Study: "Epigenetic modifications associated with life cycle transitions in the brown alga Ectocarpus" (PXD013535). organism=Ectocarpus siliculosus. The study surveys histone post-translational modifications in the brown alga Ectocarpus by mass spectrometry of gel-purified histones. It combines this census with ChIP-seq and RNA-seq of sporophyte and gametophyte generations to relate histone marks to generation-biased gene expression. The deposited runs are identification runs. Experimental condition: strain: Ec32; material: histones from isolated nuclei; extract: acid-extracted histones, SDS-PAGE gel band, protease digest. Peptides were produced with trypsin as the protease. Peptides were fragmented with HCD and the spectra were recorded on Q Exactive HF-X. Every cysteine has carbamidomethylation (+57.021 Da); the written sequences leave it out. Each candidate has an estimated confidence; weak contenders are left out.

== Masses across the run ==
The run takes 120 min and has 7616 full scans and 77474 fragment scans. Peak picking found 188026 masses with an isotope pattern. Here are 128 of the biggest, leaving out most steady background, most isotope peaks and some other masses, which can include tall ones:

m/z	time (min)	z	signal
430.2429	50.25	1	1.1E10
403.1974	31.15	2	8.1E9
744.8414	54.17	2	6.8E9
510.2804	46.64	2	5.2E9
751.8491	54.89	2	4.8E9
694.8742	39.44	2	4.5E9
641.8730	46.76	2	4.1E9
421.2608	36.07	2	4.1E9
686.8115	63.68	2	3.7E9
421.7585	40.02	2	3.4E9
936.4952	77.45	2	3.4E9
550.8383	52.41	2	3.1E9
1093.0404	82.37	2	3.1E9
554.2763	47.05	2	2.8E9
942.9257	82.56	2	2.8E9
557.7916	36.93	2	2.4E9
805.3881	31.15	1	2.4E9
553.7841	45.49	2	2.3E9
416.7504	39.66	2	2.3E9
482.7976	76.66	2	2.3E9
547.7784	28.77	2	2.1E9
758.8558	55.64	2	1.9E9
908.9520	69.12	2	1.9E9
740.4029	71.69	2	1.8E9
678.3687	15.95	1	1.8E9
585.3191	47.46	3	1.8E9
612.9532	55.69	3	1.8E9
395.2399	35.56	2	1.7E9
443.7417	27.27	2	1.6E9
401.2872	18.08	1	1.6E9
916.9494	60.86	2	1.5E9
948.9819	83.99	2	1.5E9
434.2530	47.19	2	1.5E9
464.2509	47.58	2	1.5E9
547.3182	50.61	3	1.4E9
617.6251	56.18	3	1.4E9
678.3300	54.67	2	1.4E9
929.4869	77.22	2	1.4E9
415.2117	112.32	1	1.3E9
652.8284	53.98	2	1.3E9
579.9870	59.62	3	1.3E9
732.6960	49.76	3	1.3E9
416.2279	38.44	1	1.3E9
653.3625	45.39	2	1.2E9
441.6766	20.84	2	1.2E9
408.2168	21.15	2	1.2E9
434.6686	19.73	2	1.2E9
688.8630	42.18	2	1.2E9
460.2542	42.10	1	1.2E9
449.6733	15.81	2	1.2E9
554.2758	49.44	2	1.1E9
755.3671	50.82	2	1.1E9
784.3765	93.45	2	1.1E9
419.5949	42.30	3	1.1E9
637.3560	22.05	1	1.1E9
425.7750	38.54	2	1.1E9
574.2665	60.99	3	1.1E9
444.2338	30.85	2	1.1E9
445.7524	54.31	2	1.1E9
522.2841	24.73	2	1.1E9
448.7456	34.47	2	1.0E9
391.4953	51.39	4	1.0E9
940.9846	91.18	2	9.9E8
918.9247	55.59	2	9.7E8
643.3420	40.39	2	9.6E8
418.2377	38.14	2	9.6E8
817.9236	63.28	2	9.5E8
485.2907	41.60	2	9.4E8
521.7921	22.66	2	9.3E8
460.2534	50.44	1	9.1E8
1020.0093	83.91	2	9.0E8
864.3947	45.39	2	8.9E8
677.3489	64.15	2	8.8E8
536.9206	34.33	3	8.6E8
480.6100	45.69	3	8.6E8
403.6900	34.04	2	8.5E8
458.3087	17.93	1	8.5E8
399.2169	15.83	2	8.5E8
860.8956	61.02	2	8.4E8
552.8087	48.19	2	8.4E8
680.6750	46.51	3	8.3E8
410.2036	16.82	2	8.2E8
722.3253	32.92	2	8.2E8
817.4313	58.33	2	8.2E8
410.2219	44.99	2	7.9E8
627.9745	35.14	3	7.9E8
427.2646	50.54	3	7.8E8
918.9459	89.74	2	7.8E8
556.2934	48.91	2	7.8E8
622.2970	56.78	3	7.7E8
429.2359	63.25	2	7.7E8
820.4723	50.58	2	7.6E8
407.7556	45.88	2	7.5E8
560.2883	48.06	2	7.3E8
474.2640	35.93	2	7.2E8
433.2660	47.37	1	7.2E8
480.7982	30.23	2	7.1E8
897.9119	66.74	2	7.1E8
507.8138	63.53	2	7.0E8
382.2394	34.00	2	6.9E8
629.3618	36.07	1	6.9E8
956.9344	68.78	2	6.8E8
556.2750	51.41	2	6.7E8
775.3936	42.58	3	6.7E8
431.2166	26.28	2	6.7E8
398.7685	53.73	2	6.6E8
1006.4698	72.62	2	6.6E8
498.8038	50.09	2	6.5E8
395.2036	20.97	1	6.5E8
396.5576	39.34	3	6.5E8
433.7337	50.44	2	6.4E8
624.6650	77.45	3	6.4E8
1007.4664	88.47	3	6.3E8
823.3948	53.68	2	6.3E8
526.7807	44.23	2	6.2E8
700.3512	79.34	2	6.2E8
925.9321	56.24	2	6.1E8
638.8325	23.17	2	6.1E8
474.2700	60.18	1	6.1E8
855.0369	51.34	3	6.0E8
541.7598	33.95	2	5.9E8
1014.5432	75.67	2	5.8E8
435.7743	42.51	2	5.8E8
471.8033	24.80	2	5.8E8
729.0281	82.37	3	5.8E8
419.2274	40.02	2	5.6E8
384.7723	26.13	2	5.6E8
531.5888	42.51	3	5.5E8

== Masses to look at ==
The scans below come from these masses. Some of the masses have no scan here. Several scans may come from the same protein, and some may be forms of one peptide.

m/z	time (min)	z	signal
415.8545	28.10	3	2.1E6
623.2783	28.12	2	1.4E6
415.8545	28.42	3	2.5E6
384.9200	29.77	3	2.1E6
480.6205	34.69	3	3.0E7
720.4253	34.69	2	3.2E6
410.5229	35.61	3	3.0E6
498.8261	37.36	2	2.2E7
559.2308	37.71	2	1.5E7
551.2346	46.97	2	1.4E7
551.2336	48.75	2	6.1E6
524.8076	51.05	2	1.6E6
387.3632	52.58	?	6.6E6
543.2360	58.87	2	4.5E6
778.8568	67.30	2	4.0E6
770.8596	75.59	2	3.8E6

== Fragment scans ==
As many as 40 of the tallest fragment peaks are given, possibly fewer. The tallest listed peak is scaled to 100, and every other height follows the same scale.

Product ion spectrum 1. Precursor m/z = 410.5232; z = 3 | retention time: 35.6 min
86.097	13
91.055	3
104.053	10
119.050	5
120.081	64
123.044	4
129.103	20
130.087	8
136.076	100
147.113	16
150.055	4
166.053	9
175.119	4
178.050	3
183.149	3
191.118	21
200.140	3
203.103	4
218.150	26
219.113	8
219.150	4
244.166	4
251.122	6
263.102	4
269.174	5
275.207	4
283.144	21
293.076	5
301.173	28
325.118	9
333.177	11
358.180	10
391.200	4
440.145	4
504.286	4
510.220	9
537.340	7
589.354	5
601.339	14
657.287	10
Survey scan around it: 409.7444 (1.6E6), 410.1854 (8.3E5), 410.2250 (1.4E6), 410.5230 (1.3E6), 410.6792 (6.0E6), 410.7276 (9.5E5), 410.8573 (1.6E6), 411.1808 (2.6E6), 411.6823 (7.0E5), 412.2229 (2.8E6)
Rank 1: MFDAIM(ox)DDKK, probability 45%; M(ox)FDAIMDDKK, probability 15%
Peaks accounted for (first sequence): 86.097: immonium L/I | 104.053: immonium M | 120.081: immonium F | 129.103: y1-H2O | 130.087: y1-NH3 | 147.113: y1 | 251.122: a2 | 275.207: y2

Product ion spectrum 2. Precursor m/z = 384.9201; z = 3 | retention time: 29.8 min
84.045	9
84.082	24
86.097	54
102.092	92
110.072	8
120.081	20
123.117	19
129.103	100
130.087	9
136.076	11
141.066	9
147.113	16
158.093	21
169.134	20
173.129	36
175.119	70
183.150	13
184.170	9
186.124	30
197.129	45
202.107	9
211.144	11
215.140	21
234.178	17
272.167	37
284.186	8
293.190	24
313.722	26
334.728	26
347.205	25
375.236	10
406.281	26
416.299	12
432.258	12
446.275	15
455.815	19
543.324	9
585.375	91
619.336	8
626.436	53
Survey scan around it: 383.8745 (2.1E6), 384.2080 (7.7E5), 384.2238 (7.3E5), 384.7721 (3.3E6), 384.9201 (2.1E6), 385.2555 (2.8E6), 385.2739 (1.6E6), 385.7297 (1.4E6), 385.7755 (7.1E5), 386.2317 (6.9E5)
Rank 1: ELVGKPLLKR, probability 99%
Peaks accounted for: 84.045: immonium E-H2O | 84.082: immonium K-NH3 | 86.097: immonium L/I | 158.093: y1-NH3 | 175.119: y1 | 215.140: a2 | 313.722: y5²⁺ | 406.281: y7²⁺ | 416.299: y3 | 455.815: y8²⁺ | 626.436: y5

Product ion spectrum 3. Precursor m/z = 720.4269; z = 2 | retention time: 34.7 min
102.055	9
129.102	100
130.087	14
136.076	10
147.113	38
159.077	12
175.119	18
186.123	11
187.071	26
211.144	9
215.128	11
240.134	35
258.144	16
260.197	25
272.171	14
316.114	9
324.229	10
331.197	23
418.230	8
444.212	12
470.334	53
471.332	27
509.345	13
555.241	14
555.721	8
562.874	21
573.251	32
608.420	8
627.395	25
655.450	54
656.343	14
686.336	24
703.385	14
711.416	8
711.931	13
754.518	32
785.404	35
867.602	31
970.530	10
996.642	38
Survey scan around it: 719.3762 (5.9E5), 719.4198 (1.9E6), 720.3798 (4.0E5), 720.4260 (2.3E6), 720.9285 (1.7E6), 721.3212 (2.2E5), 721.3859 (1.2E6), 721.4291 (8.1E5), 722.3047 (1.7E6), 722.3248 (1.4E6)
Rank 1: GEEKELVGKPLLK, probability 99%
Peaks accounted for: 102.055: immonium E | 129.102: y1-H2O | 130.087: y1-NH3 | 147.113: y1 | 159.077: a2 | 186.123: int. GK | 187.071: b2 | 211.144: int. PL | 240.134: int. EK-H2O | 258.144: int. EK | 260.197: y2 | 316.114: b3 | 324.229: int. PLL | 444.212: b4 | 470.334: y4 | 555.241: b5-H2O | 562.874: y10²⁺ | 573.251: b5 | 627.395: y11²⁺ | 655.450: y6 | 686.336: b6 | 711.416: precursor-H2O²⁺ | 754.518: y7 | 785.404: b7 | 867.602: y8 | 996.642: y9

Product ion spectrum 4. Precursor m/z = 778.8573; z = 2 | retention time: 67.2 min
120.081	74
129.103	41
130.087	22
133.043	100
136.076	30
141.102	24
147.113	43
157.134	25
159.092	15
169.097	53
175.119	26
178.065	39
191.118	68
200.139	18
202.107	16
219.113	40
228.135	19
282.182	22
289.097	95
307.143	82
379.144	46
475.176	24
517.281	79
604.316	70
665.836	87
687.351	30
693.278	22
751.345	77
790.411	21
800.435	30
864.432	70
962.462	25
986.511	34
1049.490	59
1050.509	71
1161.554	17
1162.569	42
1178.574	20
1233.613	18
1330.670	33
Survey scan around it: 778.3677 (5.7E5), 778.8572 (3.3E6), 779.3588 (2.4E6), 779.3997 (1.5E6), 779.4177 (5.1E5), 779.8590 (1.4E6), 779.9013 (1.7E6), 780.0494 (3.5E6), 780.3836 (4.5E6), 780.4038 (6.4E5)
Rank 1: AFCQWIM(ox)SPICK, probability 99%
Peaks accounted for: 120.081: immonium F | 129.103: y1-H2O | 130.087: y1-NH3 | 133.043: immonium C(cam) | 147.113: y1 | 159.092: immonium W | 191.118: a2 | 219.113: b2 | 289.097: int. CQ | 307.143: y2 | 379.144: b3 | 475.176: int. CQW | 517.281: y4 | 604.316: y5 | 687.351: y6-CH4SO | 693.278: b5 | 751.345: y6 | 800.435: y7-CH4SO | 864.432: y7 | 986.511: y8-CH4SO | 1050.509: y8 | 1161.554: y9-NH3 | 1178.574: y9

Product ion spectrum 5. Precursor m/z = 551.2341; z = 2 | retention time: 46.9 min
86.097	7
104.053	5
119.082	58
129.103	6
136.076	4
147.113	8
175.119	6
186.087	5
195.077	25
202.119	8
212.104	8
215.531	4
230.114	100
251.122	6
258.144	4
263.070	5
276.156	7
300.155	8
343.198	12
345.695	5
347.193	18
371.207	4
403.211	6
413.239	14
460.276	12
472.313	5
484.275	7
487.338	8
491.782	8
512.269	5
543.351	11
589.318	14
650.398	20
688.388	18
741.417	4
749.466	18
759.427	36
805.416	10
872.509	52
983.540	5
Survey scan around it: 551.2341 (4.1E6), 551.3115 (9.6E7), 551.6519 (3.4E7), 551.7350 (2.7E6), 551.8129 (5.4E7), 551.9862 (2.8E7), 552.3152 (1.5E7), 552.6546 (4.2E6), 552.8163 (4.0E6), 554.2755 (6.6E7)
Rank 1: MFDAIM(ox)DDK, probability 50%; M(ox)FDAIMDDK, probability 10%
Peaks accounted for (first sequence): 86.097: immonium L/I | 104.053: immonium M | 129.103: y1-H2O | 147.113: y1 | 251.122: a2
Looks chimeric with: TQLAVEIAEK [z=2] - 230.114: b2 | 276.156: y2 | 343.198: b3 | 347.193: y3 | 460.276: y4 | 589.318: y5 | 688.388: y6 | 759.427: y7 | 872.509: y8

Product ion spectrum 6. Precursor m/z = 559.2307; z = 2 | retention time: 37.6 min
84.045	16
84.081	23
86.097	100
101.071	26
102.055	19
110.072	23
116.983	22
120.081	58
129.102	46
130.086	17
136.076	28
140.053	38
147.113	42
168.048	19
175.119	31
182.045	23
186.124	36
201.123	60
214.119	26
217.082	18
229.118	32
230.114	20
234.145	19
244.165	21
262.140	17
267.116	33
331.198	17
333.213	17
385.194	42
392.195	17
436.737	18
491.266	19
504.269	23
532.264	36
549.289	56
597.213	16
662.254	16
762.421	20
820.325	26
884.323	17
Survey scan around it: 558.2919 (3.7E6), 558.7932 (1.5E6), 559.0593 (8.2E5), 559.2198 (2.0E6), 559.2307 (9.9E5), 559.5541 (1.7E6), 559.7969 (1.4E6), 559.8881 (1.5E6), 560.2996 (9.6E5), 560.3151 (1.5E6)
Rank 1: M(ox)FDAIM(ox)DDK, probability 90%
Peaks accounted for: 84.081: immonium K-NH3 | 86.097: immonium L/I | 120.081: immonium F | 129.102: y1-H2O | 130.086: y1-NH3 | 147.113: y1 | 262.140: y2 | 267.116: a2

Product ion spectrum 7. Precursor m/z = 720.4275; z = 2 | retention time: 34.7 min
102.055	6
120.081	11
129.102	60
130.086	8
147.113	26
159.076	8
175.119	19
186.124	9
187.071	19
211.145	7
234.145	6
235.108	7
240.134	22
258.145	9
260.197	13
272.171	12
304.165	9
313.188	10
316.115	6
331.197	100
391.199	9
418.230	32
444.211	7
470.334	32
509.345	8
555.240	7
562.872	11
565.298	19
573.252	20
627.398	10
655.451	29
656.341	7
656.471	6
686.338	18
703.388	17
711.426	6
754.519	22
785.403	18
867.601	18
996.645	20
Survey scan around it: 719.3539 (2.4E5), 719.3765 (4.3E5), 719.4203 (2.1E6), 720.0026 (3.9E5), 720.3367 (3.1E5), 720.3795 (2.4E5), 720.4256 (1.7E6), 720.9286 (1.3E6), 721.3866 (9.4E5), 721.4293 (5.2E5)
The same precursor as scan 3 and at about the same time. The peaks in common include that scan's y2, y4, y6, y7, y8, y9, y10²⁺ and y11²⁺.
Rank 1: GEEKELVGKPLLK, probability 99%
Peaks accounted for: 102.055: immonium E | 129.102: y1-H2O | 130.086: y1-NH3 | 147.113: y1 | 159.076: a2 | 186.124: int. GK | 187.071: b2 | 211.145: int. PL | 240.134: int. EK-H2O | 258.145: int. EK | 260.197: y2 | 316.115: b3 | 444.211: b4 | 470.334: y4 | 555.240: b5-H2O | 562.872: y10²⁺ | 573.252: b5 | 627.398: y11²⁺ | 655.451: y6 | 686.338: b6 | 711.426: precursor-H2O²⁺ | 754.519: y7 | 785.403: b7 | 867.601: y8 | 996.645: y9

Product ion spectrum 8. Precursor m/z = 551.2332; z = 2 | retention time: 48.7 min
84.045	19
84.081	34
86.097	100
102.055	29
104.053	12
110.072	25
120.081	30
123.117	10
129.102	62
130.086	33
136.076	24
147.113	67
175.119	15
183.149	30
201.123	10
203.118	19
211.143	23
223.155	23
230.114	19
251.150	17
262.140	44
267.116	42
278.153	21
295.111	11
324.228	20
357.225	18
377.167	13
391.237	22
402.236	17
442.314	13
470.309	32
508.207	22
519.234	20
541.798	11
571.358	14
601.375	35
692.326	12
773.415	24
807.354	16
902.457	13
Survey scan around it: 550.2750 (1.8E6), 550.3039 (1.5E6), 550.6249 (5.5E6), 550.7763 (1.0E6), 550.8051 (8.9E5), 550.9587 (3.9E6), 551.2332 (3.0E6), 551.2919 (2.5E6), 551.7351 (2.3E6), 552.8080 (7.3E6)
Rank 1: M(ox)FDAIMDDK, probability 99%
Peaks accounted for: 84.081: immonium K-NH3 | 86.097: immonium L/I | 104.053: immonium M | 120.081: immonium F | 129.102: y1-H2O | 130.086: y1-NH3 | 147.113: y1 | 262.140: y2 | 267.116: a2 | 295.111: b2 | 377.167: y3 | 508.207: y4 | 519.234: precursor-CH4SO²⁺ | 692.326: y6 | 807.354: y7
Looks chimeric with: RVTITSDEM(ox)PILMK [z=3] - 278.153: y2 | 357.225: b3 | 391.237: y3 | 470.309: b4 | 571.358: b5 | 601.375: y5 | 773.415: b7 | 902.457: b8

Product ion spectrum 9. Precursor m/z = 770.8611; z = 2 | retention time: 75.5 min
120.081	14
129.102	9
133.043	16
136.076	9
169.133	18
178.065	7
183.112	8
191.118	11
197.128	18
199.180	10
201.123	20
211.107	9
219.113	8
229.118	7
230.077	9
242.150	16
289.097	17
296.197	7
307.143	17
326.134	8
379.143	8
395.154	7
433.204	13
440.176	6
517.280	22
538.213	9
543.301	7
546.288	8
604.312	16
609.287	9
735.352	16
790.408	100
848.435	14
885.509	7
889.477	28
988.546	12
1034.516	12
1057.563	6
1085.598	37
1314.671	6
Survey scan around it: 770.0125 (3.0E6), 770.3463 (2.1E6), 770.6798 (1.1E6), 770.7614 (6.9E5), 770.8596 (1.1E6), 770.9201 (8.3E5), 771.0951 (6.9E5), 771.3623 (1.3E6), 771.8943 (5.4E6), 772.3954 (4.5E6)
Compared with scan 4, the neutral mass is about 15.99 Da lighter. Recurring here: that scan's b2, b3, y2, y4 and y5. Moved by the same mass: scan 4's y6 to 735.352, y7 to 848.435, y8 to 1034.516.
Rank 1: AFCQWIMSPICK, probability 99%
Peaks accounted for: 120.081: immonium F | 129.102: y1-H2O | 133.043: immonium C(cam) | 191.118: a2 | 219.113: b2 | 307.143: y2 | 379.143: b3 | 517.280: y4 | 604.312: y5 | 735.352: y6 | 848.435: y7 | 1034.516: y8

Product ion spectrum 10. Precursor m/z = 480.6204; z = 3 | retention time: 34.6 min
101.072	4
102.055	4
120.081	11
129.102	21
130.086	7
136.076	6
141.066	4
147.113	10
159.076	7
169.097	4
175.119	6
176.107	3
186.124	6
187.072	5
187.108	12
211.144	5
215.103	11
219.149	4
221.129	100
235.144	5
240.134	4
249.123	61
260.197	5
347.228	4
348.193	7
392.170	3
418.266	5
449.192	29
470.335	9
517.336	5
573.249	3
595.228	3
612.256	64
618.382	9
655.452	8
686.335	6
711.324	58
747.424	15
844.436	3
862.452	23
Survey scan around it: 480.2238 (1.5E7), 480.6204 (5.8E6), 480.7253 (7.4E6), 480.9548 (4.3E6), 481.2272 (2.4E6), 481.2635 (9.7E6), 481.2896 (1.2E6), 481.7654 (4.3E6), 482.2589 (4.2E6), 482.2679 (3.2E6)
The same neutral mass as scan 3, in a different charge state and at about the same time. Shared peaks include scan 3's b2, b5, b6, y1, y2, y4 and y6.
Rank 1: GEEKELVGKPLLK, probability 90%
Peaks accounted for: 102.055: immonium E | 129.102: y1-H2O | 130.086: y1-NH3 | 147.113: y1 | 159.076: a2 | 187.072: b2 | 260.197: y2 | 470.335: y4 | 573.249: b5 | 618.382: y11-H2O²⁺ | 655.452: y6 | 686.335: b6

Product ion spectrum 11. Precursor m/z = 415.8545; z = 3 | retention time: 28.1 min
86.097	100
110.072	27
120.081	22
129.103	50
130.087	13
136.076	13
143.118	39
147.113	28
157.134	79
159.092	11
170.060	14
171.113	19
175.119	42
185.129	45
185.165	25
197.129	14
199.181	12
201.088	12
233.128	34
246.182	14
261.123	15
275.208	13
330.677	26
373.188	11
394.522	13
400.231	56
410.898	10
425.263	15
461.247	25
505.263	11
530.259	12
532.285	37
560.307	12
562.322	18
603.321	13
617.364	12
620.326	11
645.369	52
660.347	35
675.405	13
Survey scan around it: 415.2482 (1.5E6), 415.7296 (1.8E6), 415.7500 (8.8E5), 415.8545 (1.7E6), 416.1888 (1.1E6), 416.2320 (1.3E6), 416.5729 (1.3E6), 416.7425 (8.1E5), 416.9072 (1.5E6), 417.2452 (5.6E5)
Rank 1: M(ox)FDAIM(ox)DDKK, probability 90%
Peaks accounted for: 86.097: immonium L/I | 120.081: immonium F | 129.103: y1-H2O | 130.087: y1-NH3 | 147.113: y1 | 275.208: y2 | 394.522: precursor-CH4SO³⁺ | 505.263: y4 | 530.259: b5-CH4SO

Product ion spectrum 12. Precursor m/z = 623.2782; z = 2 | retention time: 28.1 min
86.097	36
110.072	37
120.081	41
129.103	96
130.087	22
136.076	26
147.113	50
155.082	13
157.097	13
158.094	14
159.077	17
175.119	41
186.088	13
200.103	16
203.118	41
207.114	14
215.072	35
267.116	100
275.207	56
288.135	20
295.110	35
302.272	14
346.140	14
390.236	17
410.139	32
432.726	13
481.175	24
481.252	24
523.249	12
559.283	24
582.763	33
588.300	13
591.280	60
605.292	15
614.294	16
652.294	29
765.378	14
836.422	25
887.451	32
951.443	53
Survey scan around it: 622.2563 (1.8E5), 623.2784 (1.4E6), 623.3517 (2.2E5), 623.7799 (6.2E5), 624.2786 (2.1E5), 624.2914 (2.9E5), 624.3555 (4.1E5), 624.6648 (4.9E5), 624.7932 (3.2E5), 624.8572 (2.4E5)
Compared with scan 8, this peptide measures about 144.09 Da heavier. The peaks in common include scan 8's b2 and y1. Shifted by that mass: that scan's y4 to 652.294 (y5 here), y6 to 836.422 (y7 here), y7 to 951.443 (y8 here).
Rank 1: M(ox)FDAIM(ox)DDKK, probability 99%
Peaks accounted for: 86.097: immonium L/I | 120.081: immonium F | 129.103: y1-H2O | 130.087: y1-NH3 | 147.113: y1 | 267.116: a2 | 275.207: y2 | 295.110: b2 | 346.140: b3-CH4SO | 390.236: y3 | 410.139: b3 | 481.175: b4 | 588.300: y5-CH4SO | 591.280: precursor-CH4SO²⁺ | 652.294: y5 | 765.378: y6 | 836.422: y7 | 887.451: y8-CH4SO | 951.443: y8

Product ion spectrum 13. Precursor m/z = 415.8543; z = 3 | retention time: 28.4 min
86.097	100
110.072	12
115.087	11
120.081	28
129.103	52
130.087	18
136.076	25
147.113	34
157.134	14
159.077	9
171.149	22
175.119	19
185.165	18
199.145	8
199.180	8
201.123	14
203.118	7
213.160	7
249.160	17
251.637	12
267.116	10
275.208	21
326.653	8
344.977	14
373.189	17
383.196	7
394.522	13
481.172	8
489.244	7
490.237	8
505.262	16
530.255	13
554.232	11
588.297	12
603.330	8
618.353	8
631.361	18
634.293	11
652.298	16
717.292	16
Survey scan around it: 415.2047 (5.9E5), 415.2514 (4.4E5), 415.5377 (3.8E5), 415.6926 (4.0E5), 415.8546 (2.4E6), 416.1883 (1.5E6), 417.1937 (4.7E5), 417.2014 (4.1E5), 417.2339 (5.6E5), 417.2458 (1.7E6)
Same precursor as scan 11 and at about the same time. Recurring here: scan 11's y1, y2 and y4.
Rank 1: M(ox)FDAIM(ox)DDKK, probability 99%
Peaks accounted for: 86.097: immonium L/I | 120.081: immonium F | 129.103: y1-H2O | 130.087: y1-NH3 | 147.113: y1 | 267.116: a2 | 275.208: y2 | 326.653: y5²⁺ | 383.196: y6²⁺ | 394.522: precursor-CH4SO³⁺ | 481.172: b4 | 505.262: y4 | 588.297: y5-CH4SO | 634.293: y5-H2O | 652.298: y5

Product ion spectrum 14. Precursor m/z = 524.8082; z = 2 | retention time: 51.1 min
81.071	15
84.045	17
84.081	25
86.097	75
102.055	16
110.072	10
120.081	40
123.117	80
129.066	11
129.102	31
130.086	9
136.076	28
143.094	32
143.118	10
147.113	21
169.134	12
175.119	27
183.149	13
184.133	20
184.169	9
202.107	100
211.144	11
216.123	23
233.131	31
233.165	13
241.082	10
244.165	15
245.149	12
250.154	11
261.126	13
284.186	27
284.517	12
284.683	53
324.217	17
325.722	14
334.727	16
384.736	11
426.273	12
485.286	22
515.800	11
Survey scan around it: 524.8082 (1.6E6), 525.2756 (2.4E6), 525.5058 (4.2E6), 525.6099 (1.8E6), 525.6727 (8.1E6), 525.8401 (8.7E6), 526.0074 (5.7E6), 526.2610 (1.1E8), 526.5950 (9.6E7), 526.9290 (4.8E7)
Rank 1: unknown

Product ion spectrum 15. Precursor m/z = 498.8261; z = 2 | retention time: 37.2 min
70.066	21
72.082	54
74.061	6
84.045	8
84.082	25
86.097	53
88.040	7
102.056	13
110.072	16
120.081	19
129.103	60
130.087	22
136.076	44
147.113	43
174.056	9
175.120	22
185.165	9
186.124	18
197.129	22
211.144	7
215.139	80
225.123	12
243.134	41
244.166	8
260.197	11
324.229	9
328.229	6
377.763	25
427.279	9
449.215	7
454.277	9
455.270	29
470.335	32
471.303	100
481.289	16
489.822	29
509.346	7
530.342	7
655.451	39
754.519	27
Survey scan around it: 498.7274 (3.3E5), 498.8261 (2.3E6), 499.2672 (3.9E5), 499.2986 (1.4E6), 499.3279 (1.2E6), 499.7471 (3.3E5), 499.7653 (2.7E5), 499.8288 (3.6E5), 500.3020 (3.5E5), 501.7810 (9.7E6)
Against scan 2, this peptide measures about 156.10 Da lighter. Moved by the same mass, divided by the ion's charge: scan 2's y3 to 260.197 (y2 here), y5 to 470.335 (y4 here), y7²⁺ to 328.229 (y6²⁺ here), y8²⁺ to 377.763 (y7²⁺ here).
Rank 1: ELVGKPLLK, probability 85%
Peaks accounted for: 70.066: immonium P | 72.082: immonium V | 84.045: immonium E-H2O | 84.082: immonium K-NH3 | 86.097: immonium L/I | 102.056: a1 | 129.103: y1-H2O | 130.087: y1-NH3 | 147.113: y1 | 186.124: int. GK | 211.144: int. PL | 215.139: a2 | 225.123: b2-H2O | 243.134: b2 | 260.197: y2 | 324.229: int. PLL | 328.229: y6²⁺ | 377.763: y7²⁺ | 470.335: y4 | 489.822: precursor-H2O²⁺ | 655.451: y6 | 754.519: y7

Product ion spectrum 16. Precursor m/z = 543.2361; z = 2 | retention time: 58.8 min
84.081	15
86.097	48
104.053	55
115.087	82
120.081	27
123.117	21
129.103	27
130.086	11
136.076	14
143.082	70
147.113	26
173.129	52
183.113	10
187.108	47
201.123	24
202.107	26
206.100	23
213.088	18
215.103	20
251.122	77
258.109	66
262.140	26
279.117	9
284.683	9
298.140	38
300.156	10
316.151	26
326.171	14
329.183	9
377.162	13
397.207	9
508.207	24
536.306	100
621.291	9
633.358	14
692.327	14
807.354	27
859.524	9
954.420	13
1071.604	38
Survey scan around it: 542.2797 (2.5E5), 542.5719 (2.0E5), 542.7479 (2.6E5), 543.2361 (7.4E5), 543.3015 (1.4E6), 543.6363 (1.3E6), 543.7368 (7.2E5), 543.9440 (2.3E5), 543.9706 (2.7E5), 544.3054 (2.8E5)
Against scan 8, the neutral mass is about 15.99 Da lighter. The peaks in common include scan 8's y1, y2, y3, y4, y6 and y7. Shifted by that mass: that scan's b2 to 279.117.
Rank 1: MFDAIMDDK, probability 99%
Peaks accounted for: 84.081: immonium K-NH3 | 86.097: immonium L/I | 104.053: immonium M | 120.081: immonium F | 129.103: y1-H2O | 130.086: y1-NH3 | 147.113: y1 | 251.122: a2 | 262.140: y2 | 279.117: b2 | 300.156: int. DAI | 377.162: y3 | 508.207: y4 | 621.291: y5 | 692.327: y6 | 807.354: y7 | 954.420: y8

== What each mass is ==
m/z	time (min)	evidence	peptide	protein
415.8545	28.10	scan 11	M(ox)FDAIM(ox)DDKK	EF2
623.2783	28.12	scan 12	M(ox)FDAIM(ox)DDKK	EF2
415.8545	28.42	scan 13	M(ox)FDAIM(ox)DDKK	EF2
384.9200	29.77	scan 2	ELVGKPLLKR	EF2
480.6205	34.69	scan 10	GEEKELVGKPLLK	EF2
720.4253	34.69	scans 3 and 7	GEEKELVGKPLLK	EF2
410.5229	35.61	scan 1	MFDAIM(ox)DDKK (only a guess)	EF2, if the peptide is right
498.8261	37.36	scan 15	ELVGKPLLK	EF2
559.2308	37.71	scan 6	M(ox)FDAIM(ox)DDK	EF2
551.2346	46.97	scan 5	MFDAIM(ox)DDK (only a guess)	EF2, if the peptide is right
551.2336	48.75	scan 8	M(ox)FDAIMDDK	EF2
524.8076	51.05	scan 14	unknown	-
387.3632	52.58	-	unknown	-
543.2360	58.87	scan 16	MFDAIMDDK	EF2
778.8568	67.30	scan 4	AFCQWIM(ox)SPICK	EF2
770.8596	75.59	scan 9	AFCQWIMSPICK	EF2

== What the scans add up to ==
- Scans 2, 3, 4, 6, 7, 8, 9, 10, 11, 12, 13, 15 and 16: 6 peptides of EF2, translation elongation factor 2 (EF2, D7FZQ6). These scans cover residues 309-330 and 346-359 of its 881 residues. Scans 1 and 5 may belong here too.